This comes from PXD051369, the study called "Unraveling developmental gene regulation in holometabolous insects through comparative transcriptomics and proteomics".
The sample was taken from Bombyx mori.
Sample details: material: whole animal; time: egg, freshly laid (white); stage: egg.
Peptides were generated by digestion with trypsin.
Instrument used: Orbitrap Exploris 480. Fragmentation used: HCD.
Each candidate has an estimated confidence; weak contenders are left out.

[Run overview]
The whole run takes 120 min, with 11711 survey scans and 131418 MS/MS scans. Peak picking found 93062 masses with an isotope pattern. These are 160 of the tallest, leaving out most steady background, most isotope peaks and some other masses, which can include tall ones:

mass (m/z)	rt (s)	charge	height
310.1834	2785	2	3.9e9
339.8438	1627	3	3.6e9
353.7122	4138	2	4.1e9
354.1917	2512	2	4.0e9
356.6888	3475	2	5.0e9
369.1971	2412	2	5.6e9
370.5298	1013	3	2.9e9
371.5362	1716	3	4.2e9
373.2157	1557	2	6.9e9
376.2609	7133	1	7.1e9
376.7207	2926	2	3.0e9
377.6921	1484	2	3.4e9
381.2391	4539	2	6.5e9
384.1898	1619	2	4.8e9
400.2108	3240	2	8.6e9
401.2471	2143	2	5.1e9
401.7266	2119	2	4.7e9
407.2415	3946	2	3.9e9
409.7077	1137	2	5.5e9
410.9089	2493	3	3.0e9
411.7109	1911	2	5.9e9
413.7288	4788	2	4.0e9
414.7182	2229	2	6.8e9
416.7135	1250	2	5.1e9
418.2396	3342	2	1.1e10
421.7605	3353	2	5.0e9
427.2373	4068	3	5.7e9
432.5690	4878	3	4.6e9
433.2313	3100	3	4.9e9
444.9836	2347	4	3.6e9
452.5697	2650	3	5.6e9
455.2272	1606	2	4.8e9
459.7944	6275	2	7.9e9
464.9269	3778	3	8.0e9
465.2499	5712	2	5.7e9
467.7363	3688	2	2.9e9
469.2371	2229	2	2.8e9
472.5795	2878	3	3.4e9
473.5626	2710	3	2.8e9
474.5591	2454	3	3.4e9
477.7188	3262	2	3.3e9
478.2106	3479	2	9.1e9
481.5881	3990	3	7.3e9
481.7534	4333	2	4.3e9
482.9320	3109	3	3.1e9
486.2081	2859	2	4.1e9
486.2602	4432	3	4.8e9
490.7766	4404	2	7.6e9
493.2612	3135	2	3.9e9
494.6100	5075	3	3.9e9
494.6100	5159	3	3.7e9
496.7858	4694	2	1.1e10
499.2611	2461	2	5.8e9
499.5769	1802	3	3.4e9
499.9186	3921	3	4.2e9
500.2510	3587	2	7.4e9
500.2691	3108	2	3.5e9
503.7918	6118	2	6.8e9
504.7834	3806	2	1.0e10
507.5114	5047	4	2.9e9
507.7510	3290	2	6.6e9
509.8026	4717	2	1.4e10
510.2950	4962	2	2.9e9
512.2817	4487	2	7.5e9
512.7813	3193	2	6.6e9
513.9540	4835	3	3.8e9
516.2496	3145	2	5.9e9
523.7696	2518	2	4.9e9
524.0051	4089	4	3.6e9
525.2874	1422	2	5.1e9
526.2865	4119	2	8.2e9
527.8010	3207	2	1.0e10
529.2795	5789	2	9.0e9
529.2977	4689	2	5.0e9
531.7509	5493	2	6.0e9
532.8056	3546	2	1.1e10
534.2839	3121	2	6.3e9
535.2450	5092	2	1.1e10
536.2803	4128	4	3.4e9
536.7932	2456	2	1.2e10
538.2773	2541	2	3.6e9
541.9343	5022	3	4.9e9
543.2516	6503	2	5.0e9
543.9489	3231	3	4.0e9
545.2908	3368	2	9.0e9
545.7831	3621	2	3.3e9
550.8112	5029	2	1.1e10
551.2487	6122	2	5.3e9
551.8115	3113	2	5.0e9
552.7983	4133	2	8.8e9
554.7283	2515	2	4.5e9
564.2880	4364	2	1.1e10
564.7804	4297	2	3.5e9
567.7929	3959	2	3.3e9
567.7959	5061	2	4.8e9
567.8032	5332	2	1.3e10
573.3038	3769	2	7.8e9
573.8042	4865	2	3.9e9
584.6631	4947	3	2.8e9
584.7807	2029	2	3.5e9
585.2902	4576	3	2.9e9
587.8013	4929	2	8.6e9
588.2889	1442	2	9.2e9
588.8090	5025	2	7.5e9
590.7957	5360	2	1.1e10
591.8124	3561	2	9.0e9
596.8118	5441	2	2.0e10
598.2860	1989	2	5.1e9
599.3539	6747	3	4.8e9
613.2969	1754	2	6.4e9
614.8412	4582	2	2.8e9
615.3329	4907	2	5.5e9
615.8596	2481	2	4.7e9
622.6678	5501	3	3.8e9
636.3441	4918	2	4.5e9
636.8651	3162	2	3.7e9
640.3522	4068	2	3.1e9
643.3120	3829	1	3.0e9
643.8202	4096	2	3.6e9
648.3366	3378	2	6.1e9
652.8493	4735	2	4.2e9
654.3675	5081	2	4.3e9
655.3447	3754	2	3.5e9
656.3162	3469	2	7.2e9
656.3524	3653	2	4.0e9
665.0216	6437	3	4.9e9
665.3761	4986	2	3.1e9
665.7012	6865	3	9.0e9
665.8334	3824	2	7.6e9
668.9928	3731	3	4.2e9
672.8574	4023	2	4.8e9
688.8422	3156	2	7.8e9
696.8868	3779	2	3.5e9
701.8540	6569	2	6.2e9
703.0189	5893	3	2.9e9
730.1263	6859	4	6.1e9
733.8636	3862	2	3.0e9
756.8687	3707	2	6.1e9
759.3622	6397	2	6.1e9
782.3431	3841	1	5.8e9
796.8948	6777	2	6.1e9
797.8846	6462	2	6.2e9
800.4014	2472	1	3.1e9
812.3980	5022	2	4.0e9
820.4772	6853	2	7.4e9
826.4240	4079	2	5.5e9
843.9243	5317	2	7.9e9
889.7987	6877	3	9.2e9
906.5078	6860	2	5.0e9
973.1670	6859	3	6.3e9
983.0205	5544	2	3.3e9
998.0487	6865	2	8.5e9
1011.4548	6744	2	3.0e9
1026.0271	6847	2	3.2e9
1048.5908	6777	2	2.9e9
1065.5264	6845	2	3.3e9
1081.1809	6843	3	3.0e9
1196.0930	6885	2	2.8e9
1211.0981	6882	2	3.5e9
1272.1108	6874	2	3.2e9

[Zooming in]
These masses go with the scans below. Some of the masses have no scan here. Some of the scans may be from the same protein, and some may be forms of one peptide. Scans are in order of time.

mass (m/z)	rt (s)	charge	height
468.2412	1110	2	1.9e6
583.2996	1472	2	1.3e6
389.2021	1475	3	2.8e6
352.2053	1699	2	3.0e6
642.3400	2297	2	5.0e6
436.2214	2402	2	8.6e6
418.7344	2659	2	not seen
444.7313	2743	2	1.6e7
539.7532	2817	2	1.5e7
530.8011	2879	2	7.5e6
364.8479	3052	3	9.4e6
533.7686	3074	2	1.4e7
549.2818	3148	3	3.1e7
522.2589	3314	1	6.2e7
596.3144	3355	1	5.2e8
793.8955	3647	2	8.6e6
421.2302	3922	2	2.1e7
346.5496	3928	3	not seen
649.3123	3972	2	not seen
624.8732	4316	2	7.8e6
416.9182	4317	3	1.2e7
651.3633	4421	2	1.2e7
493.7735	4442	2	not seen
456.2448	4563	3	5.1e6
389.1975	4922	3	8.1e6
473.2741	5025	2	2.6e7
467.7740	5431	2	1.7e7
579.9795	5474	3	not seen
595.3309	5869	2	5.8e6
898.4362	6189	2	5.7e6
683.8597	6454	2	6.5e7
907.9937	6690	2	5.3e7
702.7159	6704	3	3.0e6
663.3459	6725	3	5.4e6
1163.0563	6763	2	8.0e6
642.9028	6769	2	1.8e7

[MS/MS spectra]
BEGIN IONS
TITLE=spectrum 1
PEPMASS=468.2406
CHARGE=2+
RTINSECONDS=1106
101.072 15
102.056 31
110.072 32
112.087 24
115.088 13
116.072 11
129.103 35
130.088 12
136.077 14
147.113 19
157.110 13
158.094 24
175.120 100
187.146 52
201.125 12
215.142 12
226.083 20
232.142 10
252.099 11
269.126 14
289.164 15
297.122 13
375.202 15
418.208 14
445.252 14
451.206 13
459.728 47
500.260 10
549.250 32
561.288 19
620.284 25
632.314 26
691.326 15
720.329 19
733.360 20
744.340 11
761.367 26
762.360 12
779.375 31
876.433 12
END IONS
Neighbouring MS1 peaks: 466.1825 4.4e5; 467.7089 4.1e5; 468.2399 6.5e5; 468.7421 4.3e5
Marked peaks:
| m/z | ion |
|---|---|
| 175.120 | y1+ |
| 375.202 | y3+ |
| 779.375 | y6+ |
| 561.288 | b4+ |
| 632.314 | b5+ |
| 761.367 | b6+ |
| 157.110 | y1-H2O+ |
| 158.094 | y1-NH3+ |
| 744.340 | b6-NH3+ |
| 459.728 | precursor-NH3++ |
| 101.072 | Imm-Q |
| 102.056 | Imm-E |
| 112.087 | Imm-R-NH3 |
Leading candidate: RFQEAER
ID confidence: strong
From: Ras oncogene (Bras2, Q5CCJ5)
Probable second peptide in the scan: ENAAMENR (2+, m/z 467.71): y2+ 289.164, y3+ 418.208, y4+ 549.250, y5+ 620.284, y6+ 691.326

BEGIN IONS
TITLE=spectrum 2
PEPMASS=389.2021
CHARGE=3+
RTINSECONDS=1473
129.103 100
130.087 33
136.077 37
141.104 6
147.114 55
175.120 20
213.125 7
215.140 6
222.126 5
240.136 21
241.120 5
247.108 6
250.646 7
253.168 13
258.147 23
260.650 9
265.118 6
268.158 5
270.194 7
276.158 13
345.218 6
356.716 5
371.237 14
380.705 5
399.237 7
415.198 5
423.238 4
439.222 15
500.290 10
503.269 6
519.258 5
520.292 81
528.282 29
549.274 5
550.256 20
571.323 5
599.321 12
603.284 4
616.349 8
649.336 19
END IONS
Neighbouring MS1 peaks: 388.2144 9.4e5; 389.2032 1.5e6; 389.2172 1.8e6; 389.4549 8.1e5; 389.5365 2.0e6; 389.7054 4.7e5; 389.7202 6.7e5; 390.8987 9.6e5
Marked peaks:
| m/z | ion |
|---|---|
| 147.114 | y1+ |
| 276.158 | y2+ |
| 439.222 | y3+ |
| 270.194 | b2+ |
| 399.237 | b3+ |
| 528.282 | b4+ |
| 599.321 | b5+ |
| 129.103 | y1-H2O+ |
| 130.087 | y1-NH3+ |
| 258.147 | y2-H2O+ |
| 549.274 | y4-H2O+ |
| 550.256 | y4-NH3+ |
| 253.168 | b2-NH3+ |
| 500.290 | a4+ |
| 571.323 | a5+ |
| 415.198 | internal-REE |
| 136.077 | Imm-Y |
Leading candidate: LREEAQYEK
ID confidence: very strong
From: RNA polymerase II-associated protein 3 (693089, A0A8R2R2J7)

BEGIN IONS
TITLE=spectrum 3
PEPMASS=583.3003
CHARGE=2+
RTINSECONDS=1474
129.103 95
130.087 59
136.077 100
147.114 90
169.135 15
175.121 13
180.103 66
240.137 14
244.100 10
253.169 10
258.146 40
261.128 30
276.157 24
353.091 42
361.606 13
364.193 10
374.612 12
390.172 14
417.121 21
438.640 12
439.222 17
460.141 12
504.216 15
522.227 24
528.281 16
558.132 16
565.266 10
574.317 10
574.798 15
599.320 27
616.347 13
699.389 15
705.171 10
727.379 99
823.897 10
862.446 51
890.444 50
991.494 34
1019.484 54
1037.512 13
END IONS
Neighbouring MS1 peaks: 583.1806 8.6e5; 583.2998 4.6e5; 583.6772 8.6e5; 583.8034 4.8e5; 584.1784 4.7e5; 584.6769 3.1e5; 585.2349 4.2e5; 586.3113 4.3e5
Same neutral mass as scan 2, in a different charge state and at about the same time. Shared peaks include scan 2's b4+, b5+, y1+, y2+ and y3+.
Marked peaks:
| m/z | ion |
|---|---|
| 147.114 | y1+ |
| 276.157 | y2+ |
| 439.222 | y3+ |
| 528.281 | b4+ |
| 599.320 | b5+ |
| 727.379 | b6+ |
| 364.193 | b6++ |
| 890.444 | b7+ |
| 1019.484 | b8+ |
| 129.103 | y1-H2O+ |
| 130.087 | y1-NH3+ |
| 258.146 | y2-H2O+ |
| 253.169 | b2-NH3+ |
| 862.446 | a7+ |
| 991.494 | a8+ |
| 136.077 | Imm-Y |
Leading candidate: LREEAQYEK
ID confidence: very strong
From: RNA polymerase II-associated protein 3 (693089, A0A8R2R2J7)

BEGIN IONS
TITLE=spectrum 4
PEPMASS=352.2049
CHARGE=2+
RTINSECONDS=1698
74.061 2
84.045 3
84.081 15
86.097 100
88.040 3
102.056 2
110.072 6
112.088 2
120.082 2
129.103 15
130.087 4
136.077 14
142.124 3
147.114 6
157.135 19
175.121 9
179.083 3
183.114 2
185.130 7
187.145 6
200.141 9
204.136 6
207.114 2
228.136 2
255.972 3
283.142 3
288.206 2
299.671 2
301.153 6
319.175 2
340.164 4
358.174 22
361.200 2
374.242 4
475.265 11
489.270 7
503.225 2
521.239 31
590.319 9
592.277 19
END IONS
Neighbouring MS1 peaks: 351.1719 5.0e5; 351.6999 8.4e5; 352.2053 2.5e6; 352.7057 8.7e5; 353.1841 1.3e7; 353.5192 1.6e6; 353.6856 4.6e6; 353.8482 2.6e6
Marked peaks:
| m/z | ion |
|---|---|
| 147.114 | y1+ |
| 204.136 | y2+ |
| 374.242 | y4+ |
| 489.270 | y5+ |
| 590.319 | y6+ |
| 129.103 | y1-H2O+ |
| 130.087 | y1-NH3+ |
| 187.145 | a2+ |
| 228.136 | internal-GLG |
| 74.061 | Imm-T |
| 84.081 | Imm-K-NH3 |
| 86.097 | Imm-L/I |
Leading candidate: LTN[+0.9840]GLGK
ID confidence: strong
From: Sex-specific storage-protein 2 (SP2, P20613)

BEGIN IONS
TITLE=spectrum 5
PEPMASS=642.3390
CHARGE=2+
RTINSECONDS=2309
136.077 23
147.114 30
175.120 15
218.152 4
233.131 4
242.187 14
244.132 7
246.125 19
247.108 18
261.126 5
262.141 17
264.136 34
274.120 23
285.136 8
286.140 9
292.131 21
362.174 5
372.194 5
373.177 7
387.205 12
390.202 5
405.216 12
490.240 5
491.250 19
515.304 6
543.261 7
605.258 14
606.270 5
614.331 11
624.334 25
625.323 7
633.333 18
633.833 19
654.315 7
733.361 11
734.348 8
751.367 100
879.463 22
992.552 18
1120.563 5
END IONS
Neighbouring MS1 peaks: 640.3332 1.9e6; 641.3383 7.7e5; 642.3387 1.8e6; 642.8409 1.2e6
Marked peaks:
| m/z | ion |
|---|---|
| 147.114 | y1+ |
| 262.141 | y2+ |
| 390.202 | y3+ |
| 491.250 | y4+ |
| 654.315 | y5+ |
| 751.367 | y6+ |
| 879.463 | y7+ |
| 992.552 | y8+ |
| 292.131 | b2+ |
| 405.216 | b3+ |
| 244.132 | y2-H2O+ |
| 372.194 | y3-H2O+ |
| 373.177 | y3-NH3+ |
| 733.361 | y6-H2O+ |
| 274.120 | b2-H2O+ |
| 387.205 | b3-H2O+ |
| 515.304 | b4-H2O+ |
| 264.136 | a2+ |
| 633.333 | precursor-H2O++ |
| 633.833 | precursor-NH3++ |
| 233.131 | internal-PY-CO |
| 242.187 | internal-LK |
| 261.126 | internal-PY |
| 362.174 | internal-PYT |
| 605.258 | internal-PYTQD |
| 136.077 | Imm-Y |
Leading candidate: QYLKPYTQDK
ID confidence: very strong
From: Sex-specific storage-protein 2 (SP2, P20613)

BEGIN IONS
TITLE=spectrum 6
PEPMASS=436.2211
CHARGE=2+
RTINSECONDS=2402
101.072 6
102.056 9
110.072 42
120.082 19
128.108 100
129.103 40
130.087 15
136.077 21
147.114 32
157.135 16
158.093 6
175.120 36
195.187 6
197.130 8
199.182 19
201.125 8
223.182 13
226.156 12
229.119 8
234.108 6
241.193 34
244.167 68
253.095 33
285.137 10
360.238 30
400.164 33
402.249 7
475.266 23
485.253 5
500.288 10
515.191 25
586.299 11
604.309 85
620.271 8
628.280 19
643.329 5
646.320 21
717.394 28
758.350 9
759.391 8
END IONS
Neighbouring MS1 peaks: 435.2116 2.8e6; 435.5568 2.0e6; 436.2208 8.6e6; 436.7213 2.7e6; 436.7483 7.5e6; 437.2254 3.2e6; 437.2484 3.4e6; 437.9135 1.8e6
Marked peaks:
| m/z | ion |
|---|---|
| 147.114 | y1+ |
| 244.167 | y2+ |
| 643.329 | y5+ |
| 758.350 | y6+ |
| 229.119 | b2+ |
| 628.280 | b5+ |
| 129.103 | y1-H2O+ |
| 130.087 | y1-NH3+ |
| 226.156 | y2-H2O+ |
| 201.125 | a2+ |
| 400.164 | internal-DFH |
| 515.191 | internal-DFHD |
| 110.072 | Imm-H |
| 120.082 | Imm-F |
Leading candidate: IDFHDPK
ID confidence: very strong
From: Sex-specific storage-protein 2 (SP2, P20613)

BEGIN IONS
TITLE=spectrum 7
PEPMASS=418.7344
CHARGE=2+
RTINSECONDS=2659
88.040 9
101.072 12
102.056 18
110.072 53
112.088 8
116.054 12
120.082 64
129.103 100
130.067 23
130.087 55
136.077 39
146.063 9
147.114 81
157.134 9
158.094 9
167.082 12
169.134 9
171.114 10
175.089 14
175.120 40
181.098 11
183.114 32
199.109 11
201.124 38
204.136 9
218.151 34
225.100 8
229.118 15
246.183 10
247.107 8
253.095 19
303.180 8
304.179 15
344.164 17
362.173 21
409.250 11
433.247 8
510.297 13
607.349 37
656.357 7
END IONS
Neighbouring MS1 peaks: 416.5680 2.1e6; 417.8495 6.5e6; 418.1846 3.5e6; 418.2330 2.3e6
Marked peaks:
| m/z | ion |
|---|---|
| 147.114 | y1+ |
| 246.183 | y2+ |
| 409.250 | y3+ |
| 510.297 | y4+ |
| 607.349 | y5+ |
| 304.179 | y5++ |
| 229.118 | b2+ |
| 129.103 | y1-H2O+ |
| 130.087 | y1-NH3+ |
| 201.124 | a2+ |
| 344.164 | internal-PTY-H2O |
| 362.173 | internal-PTY |
| 88.040 | Imm-D |
| 136.077 | Imm-Y |
Leading candidate: LDPTYVK as its M+1 isotope
ID confidence: very strong
From: RNA polymerase II-associated protein 3 (693089, A0A8R2R2J7)

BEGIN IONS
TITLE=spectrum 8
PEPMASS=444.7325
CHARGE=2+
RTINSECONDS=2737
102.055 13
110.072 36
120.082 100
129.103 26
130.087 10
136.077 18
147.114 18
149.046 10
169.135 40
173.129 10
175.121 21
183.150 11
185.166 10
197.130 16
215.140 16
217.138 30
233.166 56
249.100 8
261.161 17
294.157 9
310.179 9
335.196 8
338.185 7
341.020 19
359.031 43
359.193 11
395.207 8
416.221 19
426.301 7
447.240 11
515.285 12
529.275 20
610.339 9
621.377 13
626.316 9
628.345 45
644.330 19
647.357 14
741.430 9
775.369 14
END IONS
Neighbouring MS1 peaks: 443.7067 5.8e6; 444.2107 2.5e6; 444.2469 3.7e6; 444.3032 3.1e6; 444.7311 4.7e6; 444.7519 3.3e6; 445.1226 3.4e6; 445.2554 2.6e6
Marked peaks:
| m/z | ion |
|---|---|
| 147.114 | y1+ |
| 359.193 | y3+ |
| 416.221 | y4+ |
| 515.285 | y5+ |
| 644.330 | y6+ |
| 775.369 | y7+ |
| 129.103 | y1-H2O+ |
| 130.087 | y1-NH3+ |
| 626.316 | y6-H2O+ |
| 217.138 | a2+ |
| 102.055 | Imm-E |
Leading candidate: LMEVGPDK
ID confidence: very strong
From: Phosphatidic acid phosphatase type 2/haloperoxidase domain-containing protein (A0A8R2M9F3)

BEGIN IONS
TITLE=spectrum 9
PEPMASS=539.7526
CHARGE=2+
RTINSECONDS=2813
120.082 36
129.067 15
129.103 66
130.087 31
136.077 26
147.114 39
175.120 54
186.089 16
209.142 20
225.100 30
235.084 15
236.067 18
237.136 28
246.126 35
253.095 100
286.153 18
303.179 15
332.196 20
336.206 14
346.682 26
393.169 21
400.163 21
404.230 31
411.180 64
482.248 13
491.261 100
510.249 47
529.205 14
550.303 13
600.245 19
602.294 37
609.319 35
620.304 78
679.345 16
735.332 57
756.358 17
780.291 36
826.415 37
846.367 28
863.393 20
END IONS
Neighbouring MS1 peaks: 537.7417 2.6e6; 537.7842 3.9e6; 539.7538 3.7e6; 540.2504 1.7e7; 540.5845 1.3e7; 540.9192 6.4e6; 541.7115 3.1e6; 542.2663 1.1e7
Marked peaks:
| m/z | ion |
|---|---|
| 147.114 | y1+ |
| 332.196 | y3+ |
| 550.303 | y5+ |
| 679.345 | y6+ |
| 826.415 | y7+ |
| 253.095 | b2+ |
| 400.163 | b3+ |
| 529.205 | b4+ |
| 600.245 | b5+ |
| 129.103 | y1-H2O+ |
| 130.087 | y1-NH3+ |
| 235.084 | b2-H2O+ |
| 225.100 | a2+ |
| 120.082 | Imm-F |
Leading candidate: DHFEAFGQK
ID confidence: very strong
From: Sex-specific storage-protein 2 (SP2, P20613)
Probable second peptide in the scan: SWHVVM[+15.9949]QDESTQR (3+, m/z 540.25): y1+ 175.120, y2+ 303.179, y3+ 404.230, b3+ 411.180, y4+ 491.261, b4+ 510.249, b5+ 609.319, y5+ 620.304, y6+ 735.332, b6+ 756.358, y7+ 863.393

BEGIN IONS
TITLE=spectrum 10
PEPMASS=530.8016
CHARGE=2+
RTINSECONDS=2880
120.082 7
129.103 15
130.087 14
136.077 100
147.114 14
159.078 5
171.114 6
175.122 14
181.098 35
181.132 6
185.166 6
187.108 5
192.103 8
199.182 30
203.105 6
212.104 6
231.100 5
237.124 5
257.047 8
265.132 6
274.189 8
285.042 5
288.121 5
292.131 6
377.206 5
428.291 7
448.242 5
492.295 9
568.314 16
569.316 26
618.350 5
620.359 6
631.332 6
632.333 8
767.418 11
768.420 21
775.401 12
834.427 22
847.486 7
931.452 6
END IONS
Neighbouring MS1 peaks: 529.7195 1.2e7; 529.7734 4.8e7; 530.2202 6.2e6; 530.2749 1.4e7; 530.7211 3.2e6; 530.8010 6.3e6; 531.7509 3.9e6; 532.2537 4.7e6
Marked peaks:
| m/z | ion |
|---|---|
| 147.114 | y1+ |
| 377.206 | y3+ |
| 448.242 | y4+ |
| 618.350 | y6+ |
| 834.427 | y8+ |
| 129.103 | y1-H2O+ |
| 130.087 | y1-NH3+ |
| 199.182 | a2+ |
| 288.121 | internal-SEA |
Leading candidate: LISEAVATEK
ID confidence: very strong
From: RNA polymerase II-associated protein 3 (693089, A0A8R2R2J7)

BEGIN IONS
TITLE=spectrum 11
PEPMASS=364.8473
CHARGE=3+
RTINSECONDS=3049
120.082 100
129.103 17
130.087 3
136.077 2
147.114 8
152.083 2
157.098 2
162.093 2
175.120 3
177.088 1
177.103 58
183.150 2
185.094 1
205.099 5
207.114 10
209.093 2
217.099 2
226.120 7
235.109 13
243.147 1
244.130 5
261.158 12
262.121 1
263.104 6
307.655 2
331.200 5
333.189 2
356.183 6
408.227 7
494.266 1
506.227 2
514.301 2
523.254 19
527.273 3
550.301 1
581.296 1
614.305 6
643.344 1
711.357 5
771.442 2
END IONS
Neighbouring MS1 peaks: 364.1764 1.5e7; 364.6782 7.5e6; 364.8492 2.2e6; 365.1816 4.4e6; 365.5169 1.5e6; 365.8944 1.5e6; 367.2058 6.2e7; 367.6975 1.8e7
Marked peaks:
| m/z | ion |
|---|---|
| 175.120 | y1+ |
| 333.189 | y3+ |
| 527.273 | y5+ |
| 614.305 | y6+ |
| 307.655 | y6++ |
| 711.357 | y7+ |
| 356.183 | y7++ |
| 235.109 | b2+ |
| 217.099 | b2-H2O+ |
| 207.114 | a2+ |
| 157.098 | internal-PS-CO |
| 185.094 | internal-PS |
| 120.082 | Imm-F |
Leading candidate: FSFPSGHASR
ID confidence: very strong
From: Phosphatidic acid phosphatase type 2/haloperoxidase domain-containing protein (A0A8R2M9F3)

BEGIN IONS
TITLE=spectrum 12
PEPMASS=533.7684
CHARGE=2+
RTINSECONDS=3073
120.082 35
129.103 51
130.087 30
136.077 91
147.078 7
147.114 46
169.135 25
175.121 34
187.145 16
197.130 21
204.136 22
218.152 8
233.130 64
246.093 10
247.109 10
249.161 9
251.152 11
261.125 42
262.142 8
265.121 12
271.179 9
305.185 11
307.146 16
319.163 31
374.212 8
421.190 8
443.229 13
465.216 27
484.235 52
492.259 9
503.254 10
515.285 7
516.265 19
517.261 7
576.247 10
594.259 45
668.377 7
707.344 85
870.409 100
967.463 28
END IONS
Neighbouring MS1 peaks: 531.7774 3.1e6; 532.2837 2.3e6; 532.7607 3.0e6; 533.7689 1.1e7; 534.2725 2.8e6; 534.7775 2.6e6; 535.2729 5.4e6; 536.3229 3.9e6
Marked peaks:
| m/z | ion |
|---|---|
| 147.114 | y1+ |
| 218.152 | y2+ |
| 305.185 | y3+ |
| 465.216 | y4+ |
| 594.259 | y5+ |
| 707.344 | y6+ |
| 870.409 | y7+ |
| 967.463 | y8+ |
| 484.235 | y8++ |
| 197.130 | b2+ |
| 129.103 | y1-H2O+ |
| 130.087 | y1-NH3+ |
| 576.247 | y5-H2O+ |
| 169.135 | a2+ |
| 233.130 | internal-PY-CO |
| 261.125 | internal-PY |
| 374.212 | internal-PYI |
| 503.254 | internal-PYIE |
| 136.077 | Imm-Y |
Leading candidate: VPYIEC[+57.0215]SAK
ID confidence: very strong
From: Ras oncogene (Bras2, Q5CCJ5)

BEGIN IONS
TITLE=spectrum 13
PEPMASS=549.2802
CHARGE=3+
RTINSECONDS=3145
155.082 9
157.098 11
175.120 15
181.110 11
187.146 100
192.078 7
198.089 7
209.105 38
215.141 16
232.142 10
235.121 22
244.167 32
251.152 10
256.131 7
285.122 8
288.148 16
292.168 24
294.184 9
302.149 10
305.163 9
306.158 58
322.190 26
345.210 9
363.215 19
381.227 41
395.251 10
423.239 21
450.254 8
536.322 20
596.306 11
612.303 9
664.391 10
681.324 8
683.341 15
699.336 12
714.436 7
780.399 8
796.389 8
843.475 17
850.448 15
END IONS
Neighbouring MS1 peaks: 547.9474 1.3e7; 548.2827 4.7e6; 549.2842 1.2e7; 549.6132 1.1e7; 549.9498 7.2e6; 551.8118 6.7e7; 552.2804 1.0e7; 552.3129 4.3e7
Marked peaks: no ion series assigned
Leading candidate: no confident match

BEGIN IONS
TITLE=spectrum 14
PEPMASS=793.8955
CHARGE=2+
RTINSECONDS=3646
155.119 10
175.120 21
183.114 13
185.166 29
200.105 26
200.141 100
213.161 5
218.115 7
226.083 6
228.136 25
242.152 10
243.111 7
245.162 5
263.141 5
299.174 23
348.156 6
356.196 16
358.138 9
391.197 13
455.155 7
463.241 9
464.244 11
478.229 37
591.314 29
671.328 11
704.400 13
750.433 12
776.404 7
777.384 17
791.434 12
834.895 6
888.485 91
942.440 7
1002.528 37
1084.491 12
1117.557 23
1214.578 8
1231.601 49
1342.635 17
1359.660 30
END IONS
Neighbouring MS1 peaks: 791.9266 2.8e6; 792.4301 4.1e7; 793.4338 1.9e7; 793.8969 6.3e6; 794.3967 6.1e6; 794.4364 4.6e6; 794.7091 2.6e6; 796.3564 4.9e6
Marked peaks:
| m/z | ion |
|---|---|
| 175.120 | y1+ |
| 391.197 | y3+ |
| 478.229 | y4+ |
| 591.314 | y5+ |
| 704.400 | y6+ |
| 791.434 | y7+ |
| 888.485 | y8+ |
| 1002.528 | y9+ |
| 1117.557 | y10+ |
| 1231.601 | y11+ |
| 1359.660 | y12+ |
| 228.136 | b2+ |
| 356.196 | b3+ |
| 1214.578 | y11-NH3+ |
| 1342.635 | y12-NH3+ |
| 671.328 | y12-H2O++ |
| 200.141 | a2+ |
| 242.152 | internal-IQ |
| 243.111 | internal-QN |
| 358.138 | internal-QND |
Leading candidate: NIQNDNPSLLSSER
ID confidence: very strong
From: Protein-L-isoaspartate O-methyltransferase (692947, Q2F5Q4)

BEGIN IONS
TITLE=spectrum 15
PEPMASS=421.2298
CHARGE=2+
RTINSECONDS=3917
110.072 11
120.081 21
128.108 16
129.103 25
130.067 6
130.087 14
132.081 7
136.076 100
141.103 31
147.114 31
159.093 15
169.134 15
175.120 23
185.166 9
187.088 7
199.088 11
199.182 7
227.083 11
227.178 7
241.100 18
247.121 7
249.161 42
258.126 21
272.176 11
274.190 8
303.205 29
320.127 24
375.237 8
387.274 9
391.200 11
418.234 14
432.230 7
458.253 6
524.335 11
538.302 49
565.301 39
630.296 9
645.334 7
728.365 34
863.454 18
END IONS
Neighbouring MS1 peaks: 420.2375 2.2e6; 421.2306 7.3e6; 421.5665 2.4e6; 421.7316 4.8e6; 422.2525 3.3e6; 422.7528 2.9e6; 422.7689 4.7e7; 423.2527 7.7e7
Marked peaks:
| m/z | ion |
|---|---|
| 147.114 | y1+ |
| 303.205 | y3+ |
| 418.234 | y4+ |
| 565.301 | y5+ |
| 728.365 | y6+ |
| 129.103 | y1-H2O+ |
| 130.087 | y1-NH3+ |
| 249.161 | a2+ |
| 320.127 | internal-FDG |
| 120.081 | Imm-F |
| 136.076 | Imm-Y |
Leading candidate: LYFDGVK
ID confidence: very strong
From: Sex-specific storage-protein 2 (SP2, P20613)

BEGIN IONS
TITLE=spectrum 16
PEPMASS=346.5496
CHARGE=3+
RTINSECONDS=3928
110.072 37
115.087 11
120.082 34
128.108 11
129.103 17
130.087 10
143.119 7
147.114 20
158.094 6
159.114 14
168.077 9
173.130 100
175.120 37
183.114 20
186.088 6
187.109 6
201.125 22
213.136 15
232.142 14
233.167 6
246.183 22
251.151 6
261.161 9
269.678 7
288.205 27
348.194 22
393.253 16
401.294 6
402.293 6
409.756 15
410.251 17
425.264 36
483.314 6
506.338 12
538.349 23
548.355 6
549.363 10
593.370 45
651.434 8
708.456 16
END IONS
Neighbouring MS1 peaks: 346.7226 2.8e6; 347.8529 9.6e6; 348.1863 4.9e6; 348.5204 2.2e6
Marked peaks:
| m/z | ion |
|---|---|
| 175.120 | y1+ |
| 288.205 | y2+ |
| 425.264 | y3+ |
| 213.136 | y3++ |
| 538.349 | y4+ |
| 269.678 | y4++ |
| 651.434 | y5+ |
| 708.456 | y6+ |
| 201.125 | b2+ |
| 158.094 | y1-NH3+ |
| 410.251 | y7-NH3++ |
| 183.114 | b2-H2O+ |
| 173.130 | a2+ |
| 186.088 | internal-QG |
| 251.151 | internal-LH |
| 110.072 | Imm-H |
Leading candidate: TVQGLLHIR as its M+1 isotope
ID confidence: very strong
From: Alpha-N-acetylglucosaminidase (A0A8R2HRE7)

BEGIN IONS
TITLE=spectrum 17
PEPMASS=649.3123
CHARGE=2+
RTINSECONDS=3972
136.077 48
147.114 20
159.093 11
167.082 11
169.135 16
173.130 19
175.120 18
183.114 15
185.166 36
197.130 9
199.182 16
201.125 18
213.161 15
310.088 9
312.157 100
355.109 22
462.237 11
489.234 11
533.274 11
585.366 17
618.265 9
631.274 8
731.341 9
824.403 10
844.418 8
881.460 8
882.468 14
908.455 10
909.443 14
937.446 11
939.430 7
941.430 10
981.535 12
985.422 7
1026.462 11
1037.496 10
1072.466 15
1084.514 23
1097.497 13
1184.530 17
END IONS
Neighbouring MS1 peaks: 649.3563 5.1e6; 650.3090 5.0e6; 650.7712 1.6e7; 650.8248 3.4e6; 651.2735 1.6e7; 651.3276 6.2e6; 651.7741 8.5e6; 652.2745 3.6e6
Marked peaks:
| m/z | ion |
|---|---|
| 147.114 | y1+ |
| 462.237 | y3+ |
| 533.274 | y4+ |
| 824.403 | y6+ |
| 939.430 | y7+ |
| 1026.462 | y8+ |
| 1097.497 | y9+ |
| 1184.530 | y10+ |
| 201.125 | b2+ |
| 183.114 | b2-H2O+ |
| 173.130 | a2+ |
| 136.077 | Imm-Y |
| 159.093 | Imm-W |
Leading candidate: ISASDYQAWEK
ID confidence: very strong
From: RNA polymerase II-associated protein 3 (693089, A0A8R2R2J7)

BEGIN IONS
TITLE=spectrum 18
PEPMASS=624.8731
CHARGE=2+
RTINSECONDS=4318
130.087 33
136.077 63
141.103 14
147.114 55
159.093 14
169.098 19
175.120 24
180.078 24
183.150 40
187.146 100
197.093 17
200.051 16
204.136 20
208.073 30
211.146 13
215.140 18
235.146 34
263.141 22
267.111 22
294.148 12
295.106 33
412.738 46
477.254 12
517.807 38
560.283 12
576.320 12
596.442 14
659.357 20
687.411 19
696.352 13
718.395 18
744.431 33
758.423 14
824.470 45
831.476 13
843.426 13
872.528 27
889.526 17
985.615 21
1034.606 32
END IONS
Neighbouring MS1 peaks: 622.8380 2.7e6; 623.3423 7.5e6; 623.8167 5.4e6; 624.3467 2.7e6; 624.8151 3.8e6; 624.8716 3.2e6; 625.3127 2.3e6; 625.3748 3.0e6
Marked peaks:
| m/z | ion |
|---|---|
| 147.114 | y1+ |
| 204.136 | y2+ |
| 687.411 | y6+ |
| 824.470 | y7+ |
| 412.738 | y7++ |
| 1034.606 | y9+ |
| 517.807 | y9++ |
| 215.140 | b2+ |
| 130.087 | y1-NH3+ |
| 187.146 | a2+ |
| 718.395 | internal-PIHEIQ |
Leading candidate: TIPIHEIQLGK
ID confidence: very strong
From: RNA polymerase II-associated protein 3 (693089, A0A8R2R2J7)

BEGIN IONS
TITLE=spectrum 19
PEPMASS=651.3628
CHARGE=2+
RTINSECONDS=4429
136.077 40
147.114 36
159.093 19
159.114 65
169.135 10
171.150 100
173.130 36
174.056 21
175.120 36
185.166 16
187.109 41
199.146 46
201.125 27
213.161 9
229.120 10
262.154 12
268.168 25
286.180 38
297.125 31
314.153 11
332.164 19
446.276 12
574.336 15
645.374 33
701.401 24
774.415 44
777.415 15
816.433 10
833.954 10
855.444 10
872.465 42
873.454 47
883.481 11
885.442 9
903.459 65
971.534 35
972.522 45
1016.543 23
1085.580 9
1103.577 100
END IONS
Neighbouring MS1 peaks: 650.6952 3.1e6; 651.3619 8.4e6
Marked peaks:
| m/z | ion |
|---|---|
| 175.120 | y1+ |
| 262.154 | y2+ |
| 446.276 | y4+ |
| 574.336 | y5+ |
| 645.374 | y6+ |
| 774.415 | y7+ |
| 903.459 | y8+ |
| 1016.543 | y9+ |
| 1103.577 | y10+ |
| 199.146 | b2+ |
| 286.180 | b3+ |
| 885.442 | y8-H2O+ |
| 268.168 | b3-H2O+ |
| 171.150 | a2+ |
| 159.114 | internal-VS-CO |
| 173.130 | internal-SL-CO |
| 187.109 | internal-VS |
| 201.125 | internal-SL |
Leading candidate: VVSLEEAQALSR
ID confidence: very strong
From: Ras oncogene (Bras2, Q5CCJ5)

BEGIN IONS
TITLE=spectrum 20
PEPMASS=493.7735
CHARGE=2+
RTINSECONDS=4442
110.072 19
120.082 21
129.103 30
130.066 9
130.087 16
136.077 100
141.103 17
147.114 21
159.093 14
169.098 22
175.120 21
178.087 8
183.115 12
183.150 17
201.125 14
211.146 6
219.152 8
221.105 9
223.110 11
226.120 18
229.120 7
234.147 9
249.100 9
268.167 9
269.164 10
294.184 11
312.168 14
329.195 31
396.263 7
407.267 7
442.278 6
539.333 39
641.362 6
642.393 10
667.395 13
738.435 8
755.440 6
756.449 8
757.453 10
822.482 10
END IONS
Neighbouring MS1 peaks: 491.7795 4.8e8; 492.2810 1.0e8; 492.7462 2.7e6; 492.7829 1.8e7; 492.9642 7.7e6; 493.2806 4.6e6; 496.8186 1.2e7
Marked peaks:
| m/z | ion |
|---|---|
| 147.114 | y1+ |
| 294.184 | y2+ |
| 407.267 | y3+ |
| 822.482 | y7+ |
| 129.103 | y1-H2O+ |
| 130.087 | y1-NH3+ |
| 223.110 | a2+ |
| 120.082 | Imm-F |
| 136.077 | Imm-Y |
Leading candidate: YSNTLLFK as its M+1 isotope
ID confidence: moderate
From: Alpha-N-acetylglucosaminidase (A0A8R2HRE7), if the peptide is right

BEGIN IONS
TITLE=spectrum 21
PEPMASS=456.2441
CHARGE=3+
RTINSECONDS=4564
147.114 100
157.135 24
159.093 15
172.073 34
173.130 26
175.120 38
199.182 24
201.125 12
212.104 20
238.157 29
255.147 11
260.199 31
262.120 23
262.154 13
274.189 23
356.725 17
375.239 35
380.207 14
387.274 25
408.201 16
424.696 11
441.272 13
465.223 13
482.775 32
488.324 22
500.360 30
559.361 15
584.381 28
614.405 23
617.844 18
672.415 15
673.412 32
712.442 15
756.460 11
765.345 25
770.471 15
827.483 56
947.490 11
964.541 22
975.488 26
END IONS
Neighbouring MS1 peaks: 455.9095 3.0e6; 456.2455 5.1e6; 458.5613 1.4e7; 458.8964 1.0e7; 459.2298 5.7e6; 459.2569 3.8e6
Marked peaks:
| m/z | ion |
|---|---|
| 147.114 | y1+ |
| 260.199 | y2+ |
| 584.381 | y6+ |
| 827.483 | y8+ |
| 964.541 | y9+ |
| 482.775 | y9++ |
| 617.844 | y12++ |
| 212.104 | internal-GGP |
| 408.201 | internal-GNVH |
| 159.093 | Imm-W |
Leading candidate: MGNVHGWGGPLLK as its M+1 isotope
ID confidence: very strong
From: Alpha-N-acetylglucosaminidase (A0A8R2HRE7)

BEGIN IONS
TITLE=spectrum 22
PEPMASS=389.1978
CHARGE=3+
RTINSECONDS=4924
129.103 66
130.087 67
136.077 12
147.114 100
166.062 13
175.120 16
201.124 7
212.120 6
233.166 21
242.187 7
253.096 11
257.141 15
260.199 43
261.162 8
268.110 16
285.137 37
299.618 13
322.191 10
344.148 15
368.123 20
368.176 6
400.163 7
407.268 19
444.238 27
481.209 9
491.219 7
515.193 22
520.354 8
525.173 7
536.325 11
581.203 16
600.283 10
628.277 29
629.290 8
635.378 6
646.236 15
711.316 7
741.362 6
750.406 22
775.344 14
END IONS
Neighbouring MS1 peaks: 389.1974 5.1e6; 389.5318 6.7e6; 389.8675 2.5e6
Marked peaks:
| m/z | ion |
|---|---|
| 147.114 | y1+ |
| 260.199 | y2+ |
| 407.268 | y3+ |
| 520.354 | y4+ |
| 635.378 | y5+ |
| 750.406 | y6+ |
| 444.238 | y7++ |
| 646.236 | b5+ |
| 129.103 | y1-H2O+ |
| 130.087 | y1-NH3+ |
| 242.187 | y2-H2O+ |
| 233.166 | internal-LF-CO |
| 253.096 | internal-HD |
| 257.141 | internal-FH-CO |
| 261.162 | internal-LF |
| 285.137 | internal-FH |
| 344.148 | internal-DDL |
| 368.123 | internal-HDD |
| 400.163 | internal-FHD |
| 481.209 | internal-HDDL |
| 491.219 | internal-DDLF |
| 515.193 | internal-FHDD |
Leading candidate: MFHDDLFLK
ID confidence: very strong
From: Cameo1 (Cameo1, D2KXB2)

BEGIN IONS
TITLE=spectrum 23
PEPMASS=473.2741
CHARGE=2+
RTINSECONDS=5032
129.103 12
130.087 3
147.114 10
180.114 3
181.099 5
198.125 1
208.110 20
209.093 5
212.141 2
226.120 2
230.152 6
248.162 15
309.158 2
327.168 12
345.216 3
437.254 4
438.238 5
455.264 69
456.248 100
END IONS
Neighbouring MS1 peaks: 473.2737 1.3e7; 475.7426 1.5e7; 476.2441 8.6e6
Marked peaks: no ion series assigned
Leading candidate: unassigned

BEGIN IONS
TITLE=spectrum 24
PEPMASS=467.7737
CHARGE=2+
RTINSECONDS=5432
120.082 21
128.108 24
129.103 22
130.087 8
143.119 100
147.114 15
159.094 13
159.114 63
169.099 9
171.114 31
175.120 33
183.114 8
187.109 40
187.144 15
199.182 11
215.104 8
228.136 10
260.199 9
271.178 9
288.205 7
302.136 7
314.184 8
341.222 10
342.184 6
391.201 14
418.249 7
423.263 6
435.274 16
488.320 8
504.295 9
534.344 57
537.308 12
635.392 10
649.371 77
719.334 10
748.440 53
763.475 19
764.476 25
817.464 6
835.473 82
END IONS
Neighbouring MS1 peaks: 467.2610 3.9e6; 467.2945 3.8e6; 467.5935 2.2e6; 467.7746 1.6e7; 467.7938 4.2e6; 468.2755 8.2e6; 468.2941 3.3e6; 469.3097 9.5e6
Marked peaks:
| m/z | ion |
|---|---|
| 175.120 | y1+ |
| 288.205 | y2+ |
| 435.274 | y3+ |
| 534.344 | y4+ |
| 649.371 | y5+ |
| 748.440 | y6+ |
| 835.473 | y7+ |
| 187.109 | b2+ |
| 271.178 | y2-NH3+ |
| 418.249 | y3-NH3+ |
| 817.464 | y7-H2O+ |
| 169.099 | b2-H2O+ |
| 159.114 | a2+ |
| 215.104 | internal-VD |
| 302.136 | internal-SVD |
| 120.082 | Imm-F |
Leading candidate: VSVDVFLR
ID confidence: very strong
From: Cameo1 (Cameo1, D2KXB2)

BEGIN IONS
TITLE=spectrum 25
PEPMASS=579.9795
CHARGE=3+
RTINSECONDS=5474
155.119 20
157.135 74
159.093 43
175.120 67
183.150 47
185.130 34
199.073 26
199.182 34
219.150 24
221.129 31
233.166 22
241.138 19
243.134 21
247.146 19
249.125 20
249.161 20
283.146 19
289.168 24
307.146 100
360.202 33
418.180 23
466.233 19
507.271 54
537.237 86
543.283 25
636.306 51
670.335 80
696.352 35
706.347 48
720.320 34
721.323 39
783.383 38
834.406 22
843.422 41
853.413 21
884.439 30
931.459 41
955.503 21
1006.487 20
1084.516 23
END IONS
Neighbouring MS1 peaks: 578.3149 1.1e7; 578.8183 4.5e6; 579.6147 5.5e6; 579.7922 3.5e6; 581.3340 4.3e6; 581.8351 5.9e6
Marked peaks:
| m/z | ion |
|---|---|
| 175.120 | y1+ |
| 360.202 | y3+ |
| 507.271 | y4+ |
| 670.335 | y5+ |
| 1084.516 | y9+ |
| 185.130 | b2+ |
| 157.135 | a2+ |
Leading candidate: AIELVKDDAIYFANR
ID confidence: very strong
From: RNA polymerase II-associated protein 3 (693089, A0A8R2R2J7)
Probable second peptide in the scan: KIGDEYFTFVTEC[+57.0215]K (3+, m/z 579.61): y2+ 307.146, y4+ 537.237, b5+ 543.283, y5+ 636.306, b6+ 706.347, b7+ 853.413

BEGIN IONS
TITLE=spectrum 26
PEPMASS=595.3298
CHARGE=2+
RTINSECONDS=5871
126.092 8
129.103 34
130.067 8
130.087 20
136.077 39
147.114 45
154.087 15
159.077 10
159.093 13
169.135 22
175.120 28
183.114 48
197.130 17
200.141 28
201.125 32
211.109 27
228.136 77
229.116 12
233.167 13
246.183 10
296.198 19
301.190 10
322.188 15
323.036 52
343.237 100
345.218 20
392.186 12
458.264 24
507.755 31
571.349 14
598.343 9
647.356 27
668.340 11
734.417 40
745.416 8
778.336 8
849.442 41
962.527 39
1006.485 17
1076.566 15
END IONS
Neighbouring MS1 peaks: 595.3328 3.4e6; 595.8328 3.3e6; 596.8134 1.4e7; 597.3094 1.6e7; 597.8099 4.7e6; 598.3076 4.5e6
Marked peaks:
| m/z | ion |
|---|---|
| 147.114 | y1+ |
| 246.183 | y2+ |
| 343.237 | y3+ |
| 458.264 | y4+ |
| 571.349 | y5+ |
| 734.417 | y6+ |
| 849.442 | y7+ |
| 962.527 | y8+ |
| 1076.566 | y9+ |
| 228.136 | b2+ |
| 129.103 | y1-H2O+ |
| 130.087 | y1-NH3+ |
| 211.109 | b2-NH3+ |
| 200.141 | a2+ |
| 169.135 | internal-PV-CO |
| 197.130 | internal-PV |
| 392.186 | internal-LDY |
| 136.077 | Imm-Y |
Leading candidate: LNLDYLDPVK
ID confidence: very strong
From: Alpha-N-acetylglucosaminidase (A0A8R2HRE7)

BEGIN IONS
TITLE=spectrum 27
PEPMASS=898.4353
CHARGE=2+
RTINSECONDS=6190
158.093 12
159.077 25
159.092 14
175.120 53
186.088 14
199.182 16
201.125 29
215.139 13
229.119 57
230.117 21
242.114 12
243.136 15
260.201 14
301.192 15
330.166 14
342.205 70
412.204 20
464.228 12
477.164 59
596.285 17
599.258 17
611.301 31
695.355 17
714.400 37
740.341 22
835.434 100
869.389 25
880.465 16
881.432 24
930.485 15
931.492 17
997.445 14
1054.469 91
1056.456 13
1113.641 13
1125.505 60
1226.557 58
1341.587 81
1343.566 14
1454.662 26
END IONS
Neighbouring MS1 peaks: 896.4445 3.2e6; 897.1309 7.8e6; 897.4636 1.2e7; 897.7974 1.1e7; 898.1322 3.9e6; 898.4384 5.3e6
Marked peaks:
| m/z | ion |
|---|---|
| 175.120 | y1+ |
| 464.228 | y4+ |
| 611.301 | y5+ |
| 740.341 | y6+ |
| 869.389 | y7+ |
| 997.445 | y8+ |
| 1054.469 | y9+ |
| 1125.505 | y10+ |
| 1226.557 | y11+ |
| 1341.587 | y12+ |
| 1454.662 | y13+ |
| 229.119 | b2+ |
| 342.205 | b3+ |
| 158.093 | y1-NH3+ |
| 201.125 | a2+ |
| 159.077 | internal-SA |
| 186.088 | internal-GQ |
| 230.117 | internal-TAG |
| 330.166 | internal-LDT |
Leading candidate: LDILDTAGQEEFSAMR
ID confidence: very strong
From: Ras oncogene (Bras2, Q5CCJ5)

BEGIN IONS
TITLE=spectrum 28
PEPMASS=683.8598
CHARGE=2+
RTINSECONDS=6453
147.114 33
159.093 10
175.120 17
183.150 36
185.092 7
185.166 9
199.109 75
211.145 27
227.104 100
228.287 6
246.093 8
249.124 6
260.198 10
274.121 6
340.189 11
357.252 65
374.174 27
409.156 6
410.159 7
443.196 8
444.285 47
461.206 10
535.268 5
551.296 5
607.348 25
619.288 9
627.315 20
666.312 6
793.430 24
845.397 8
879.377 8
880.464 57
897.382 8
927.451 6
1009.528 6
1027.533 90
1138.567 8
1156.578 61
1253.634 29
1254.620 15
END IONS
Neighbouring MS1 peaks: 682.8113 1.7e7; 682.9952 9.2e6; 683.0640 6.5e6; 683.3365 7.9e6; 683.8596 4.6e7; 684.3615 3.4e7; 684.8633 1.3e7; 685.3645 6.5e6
Marked peaks:
| m/z | ion |
|---|---|
| 147.114 | y1+ |
| 260.198 | y2+ |
| 357.252 | y3+ |
| 444.285 | y4+ |
| 607.348 | y5+ |
| 793.430 | y6+ |
| 880.464 | y7+ |
| 1027.533 | y8+ |
| 1156.578 | y9+ |
| 1253.634 | y10+ |
| 627.315 | y10++ |
| 211.145 | b2+ |
| 340.189 | b3+ |
| 1009.528 | y8-H2O+ |
| 1138.567 | y9-H2O+ |
| 183.150 | a2+ |
| 185.092 | internal-SP |
| 199.109 | internal-PE-CO |
| 227.104 | internal-PE |
| 274.121 | internal-SW |
| 374.174 | internal-PEF |
| 461.206 | internal-PEFS |
| 159.093 | Imm-W |
Leading candidate: IPEFSWYSPIK
ID confidence: very strong
From: Sex-specific storage-protein 2 (SP2, P20613)

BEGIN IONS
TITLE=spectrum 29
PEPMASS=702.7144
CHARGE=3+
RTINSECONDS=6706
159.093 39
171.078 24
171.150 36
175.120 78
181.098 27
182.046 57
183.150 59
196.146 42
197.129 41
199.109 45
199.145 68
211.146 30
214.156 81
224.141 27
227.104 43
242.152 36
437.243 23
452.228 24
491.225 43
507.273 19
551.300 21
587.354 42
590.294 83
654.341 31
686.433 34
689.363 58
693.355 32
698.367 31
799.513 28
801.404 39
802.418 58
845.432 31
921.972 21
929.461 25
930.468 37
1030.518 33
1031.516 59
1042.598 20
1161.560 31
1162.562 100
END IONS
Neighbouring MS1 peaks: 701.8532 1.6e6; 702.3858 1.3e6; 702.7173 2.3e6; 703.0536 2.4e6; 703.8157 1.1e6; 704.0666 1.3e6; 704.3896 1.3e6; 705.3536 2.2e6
Marked peaks:
| m/z | ion |
|---|---|
| 175.120 | y1+ |
| 491.225 | y4+ |
| 590.294 | y5+ |
| 689.363 | y6+ |
| 199.145 | b2+ |
| 171.150 | a2+ |
| 437.243 | internal-PEPL |
Leading candidate: VVVPEPLPEVDELVVSNDR as its M+1 isotope
ID confidence: strong
From: Alpha-N-acetylglucosaminidase (A0A8R2HRE7)

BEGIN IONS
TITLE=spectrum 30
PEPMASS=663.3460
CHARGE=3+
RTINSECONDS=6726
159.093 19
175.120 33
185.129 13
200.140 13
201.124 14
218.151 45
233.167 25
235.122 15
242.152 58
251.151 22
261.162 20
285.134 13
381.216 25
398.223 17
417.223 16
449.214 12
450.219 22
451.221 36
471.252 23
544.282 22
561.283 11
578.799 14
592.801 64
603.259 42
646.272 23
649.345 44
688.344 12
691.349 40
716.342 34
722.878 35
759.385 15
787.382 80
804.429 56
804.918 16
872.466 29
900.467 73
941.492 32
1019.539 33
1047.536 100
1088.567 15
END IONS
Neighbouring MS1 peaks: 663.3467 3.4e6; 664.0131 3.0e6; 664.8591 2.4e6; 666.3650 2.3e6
Marked peaks:
| m/z | ion |
|---|---|
| 218.151 | y2+ |
| 381.216 | y3+ |
| 544.282 | y4+ |
| 691.349 | y5+ |
| 804.429 | y6+ |
| 941.492 | y7+ |
| 471.252 | y7++ |
| 1088.567 | y8+ |
| 603.259 | b5+ |
| 716.342 | b6+ |
| 787.382 | b7+ |
| 900.467 | b8+ |
| 1047.536 | b9+ |
| 592.801 | b10++ |
| 649.345 | b11++ |
| 722.878 | b12++ |
| 200.140 | y2-H2O+ |
| 201.124 | y2-NH3+ |
| 688.344 | a6+ |
| 759.385 | a7+ |
| 872.466 | a8+ |
| 1019.539 | a9+ |
| 185.129 | internal-AI |
| 233.167 | internal-LF-CO |
| 251.151 | internal-HL |
| 261.162 | internal-LF |
| 285.134 | internal-FH |
| 398.223 | internal-LFH |
| 561.283 | internal-HLFY |
Leading candidate: MRDEAIALFHLFYYAK
ID confidence: very strong
From: a variant or close relative of Sex-specific storage-protein 2 (SP2, P20613)

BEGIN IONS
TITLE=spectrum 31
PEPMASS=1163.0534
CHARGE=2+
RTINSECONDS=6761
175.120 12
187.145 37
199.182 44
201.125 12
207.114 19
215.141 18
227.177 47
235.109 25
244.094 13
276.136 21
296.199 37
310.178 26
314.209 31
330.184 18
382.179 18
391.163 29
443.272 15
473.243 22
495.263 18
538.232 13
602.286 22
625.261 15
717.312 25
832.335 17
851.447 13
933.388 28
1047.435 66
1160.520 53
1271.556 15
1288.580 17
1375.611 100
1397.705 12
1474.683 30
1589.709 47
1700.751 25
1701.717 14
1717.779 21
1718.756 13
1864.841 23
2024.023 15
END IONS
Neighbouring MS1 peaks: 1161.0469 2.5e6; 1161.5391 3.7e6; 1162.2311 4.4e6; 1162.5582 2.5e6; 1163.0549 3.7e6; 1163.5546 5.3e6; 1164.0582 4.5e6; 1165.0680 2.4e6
Marked peaks:
| m/z | ion |
|---|---|
| 310.178 | y2+ |
| 473.243 | y3+ |
| 602.286 | y4+ |
| 717.312 | y5+ |
| 832.335 | y6+ |
| 933.388 | y7+ |
| 1047.435 | y8+ |
| 1160.520 | y9+ |
| 1288.580 | y10+ |
| 1375.611 | y11+ |
| 1474.683 | y12+ |
| 1589.709 | y13+ |
| 1717.779 | y14+ |
| 1864.841 | y15+ |
| 227.177 | b2+ |
| 314.209 | b3+ |
| 1271.556 | y10-NH3+ |
| 1700.751 | y14-NH3+ |
| 296.199 | b3-H2O+ |
| 443.272 | b4-H2O+ |
| 199.182 | a2+ |
| 201.125 | internal-LS |
| 207.114 | internal-SF-CO |
| 235.109 | internal-SF |
| 244.094 | internal-QD |
| 276.136 | internal-FQ |
| 382.179 | internal-SFF |
| 391.163 | internal-FQD |
| 495.263 | internal-LSFF |
| 538.232 | internal-FFQD |
Leading candidate: ILSFFQDVSQLNTDDEYYK
ID confidence: very strong
From: Sex-specific storage-protein 2 (SP2, P20613)

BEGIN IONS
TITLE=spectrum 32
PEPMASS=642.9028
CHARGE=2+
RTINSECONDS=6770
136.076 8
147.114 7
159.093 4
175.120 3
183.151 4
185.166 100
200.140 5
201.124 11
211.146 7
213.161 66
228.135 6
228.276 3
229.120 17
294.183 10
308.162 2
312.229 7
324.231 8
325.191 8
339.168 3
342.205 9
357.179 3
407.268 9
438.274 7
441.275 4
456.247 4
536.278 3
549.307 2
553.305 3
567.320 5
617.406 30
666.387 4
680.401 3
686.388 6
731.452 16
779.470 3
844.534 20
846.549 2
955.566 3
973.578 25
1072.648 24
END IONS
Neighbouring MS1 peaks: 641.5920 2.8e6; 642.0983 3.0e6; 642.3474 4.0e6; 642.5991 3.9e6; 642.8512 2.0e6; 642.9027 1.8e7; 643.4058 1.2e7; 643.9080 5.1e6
Marked peaks:
| m/z | ion |
|---|---|
| 147.114 | y1+ |
| 294.183 | y2+ |
| 407.268 | y3+ |
| 617.406 | y5+ |
| 731.452 | y6+ |
| 844.534 | y7+ |
| 973.578 | y8+ |
| 1072.648 | y9+ |
| 213.161 | b2+ |
| 312.229 | b3+ |
| 441.275 | b4+ |
| 955.566 | y8-H2O+ |
| 185.166 | a2+ |
| 183.151 | internal-PL-CO |
| 200.140 | internal-IN-CO |
| 201.124 | internal-VE-CO |
| 211.146 | internal-PL |
| 228.135 | internal-IN |
| 229.120 | internal-VE |
| 324.231 | internal-PLL |
| 325.191 | internal-INP |
| 339.168 | internal-EIN-H2O |
| 342.205 | internal-LVE |
| 357.179 | internal-EIN |
| 438.274 | internal-INPL |
| 456.247 | internal-VEIN |
Leading candidate: VLVEINPLLFK
ID confidence: very strong
From: Alpha-N-acetylglucosaminidase (A0A8R2HRE7)

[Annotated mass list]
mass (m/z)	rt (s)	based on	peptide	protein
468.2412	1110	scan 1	RFQEAER	Bras2
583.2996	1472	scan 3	LREEAQYEK	RNA polymerase II-associated protein 3 (A0A8R2R2J7)
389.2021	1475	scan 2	LREEAQYEK	RNA polymerase II-associated protein 3 (A0A8R2R2J7)
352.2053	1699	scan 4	LTN[+0.9840]GLGK	SP2
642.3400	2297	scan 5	QYLKPYTQDK	SP2
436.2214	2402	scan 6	IDFHDPK	SP2
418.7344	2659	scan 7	LDPTYVK as its M+1 isotope	RNA polymerase II-associated protein 3 (A0A8R2R2J7)
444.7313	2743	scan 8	LMEVGPDK	Phosphatidic acid phosphatase type 2/haloperoxidase domain-containing protein (A0A8R2M9F3)
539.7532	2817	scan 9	DHFEAFGQK	SP2
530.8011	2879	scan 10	LISEAVATEK	RNA polymerase II-associated protein 3 (A0A8R2R2J7)
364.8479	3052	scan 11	FSFPSGHASR	Phosphatidic acid phosphatase type 2/haloperoxidase domain-containing protein (A0A8R2M9F3)
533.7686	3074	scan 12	VPYIEC[+57.0215]SAK	Bras2
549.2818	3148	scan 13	unlabelled	-
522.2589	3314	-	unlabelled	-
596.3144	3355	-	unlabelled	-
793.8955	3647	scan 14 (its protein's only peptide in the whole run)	NIQNDNPSLLSSER	Protein-L-isoaspartate O-methyltransferase (Q2F5Q4) (rests on one peptide)
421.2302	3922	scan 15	LYFDGVK	SP2
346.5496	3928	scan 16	TVQGLLHIR as its M+1 isotope	Alpha-N-acetylglucosaminidase (A0A8R2HRE7)
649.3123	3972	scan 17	ISASDYQAWEK	RNA polymerase II-associated protein 3 (A0A8R2R2J7)
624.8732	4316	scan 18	TIPIHEIQLGK	RNA polymerase II-associated protein 3 (A0A8R2R2J7)
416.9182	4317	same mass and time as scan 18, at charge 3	TIPIHEIQLGK	RNA polymerase II-associated protein 3 (A0A8R2R2J7)
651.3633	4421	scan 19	VVSLEEAQALSR	Bras2
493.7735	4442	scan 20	YSNTLLFK as its M+1 isotope (uncertain)	Alpha-N-acetylglucosaminidase (A0A8R2HRE7), if the peptide is right
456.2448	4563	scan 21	MGNVHGWGGPLLK as its M+1 isotope	Alpha-N-acetylglucosaminidase (A0A8R2HRE7)
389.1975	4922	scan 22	MFHDDLFLK	Cameo1
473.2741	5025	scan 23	unlabelled	-
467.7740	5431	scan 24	VSVDVFLR	Cameo1
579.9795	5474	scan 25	AIELVKDDAIYFANR	RNA polymerase II-associated protein 3 (A0A8R2R2J7)
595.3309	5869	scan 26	LNLDYLDPVK	Alpha-N-acetylglucosaminidase (A0A8R2HRE7)
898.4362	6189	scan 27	LDILDTAGQEEFSAMR	Bras2
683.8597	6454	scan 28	IPEFSWYSPIK	SP2
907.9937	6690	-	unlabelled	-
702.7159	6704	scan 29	VVVPEPLPEVDELVVSNDR as its M+1 isotope	Alpha-N-acetylglucosaminidase (A0A8R2HRE7)
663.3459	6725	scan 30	MRDEAIALFHLFYYAK	a variant or close relative of SP2
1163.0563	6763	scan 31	ILSFFQDVSQLNTDDEYYK	SP2
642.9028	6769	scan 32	VLVEINPLLFK	Alpha-N-acetylglucosaminidase (A0A8R2HRE7)

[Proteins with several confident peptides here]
- Scans 1, 12, 19 and 27: 4 peptides of Ras oncogene (Bras2, Q5CCJ5). These scans cover residues 63-78, 135-146, 150-158 and 176-182 of its 200 residues.
- Scans 2, 3, 7, 10, 17, 18 and 25: 6 peptides of RNA polymerase II-associated protein 3 (693089, A0A8R2R2J7). These scans cover residues 70-80, 113-121, 143-157, 180-186, 309-319 and 368-377 of its 504 residues.
- Scans 4, 5, 6, 9, 15, 28, 30 and 31: 8 peptides of Sex-specific storage-protein 2 (SP2, P20613) or of its close relatives.
- Scans 8 and 11: 2 peptides of Phosphatidic acid phosphatase type 2/haloperoxidase domain-containing protein (A0A8R2M9F3). These scans cover residues 112-129 of its 216 residues.
- Scans 16, 21, 26, 29 and 32: 5 peptides of Alpha-N-acetylglucosaminidase (A0A8R2HRE7). These scans cover residues 19-28, 53-63, 73-81, 111-129 and 205-217 of its 779 residues. Scan 20 may belong here too.
- Scans 22 and 24: 2 peptides of Cameo1 (Cameo1, D2KXB2). These scans cover residues 158-174 of its 495 residues.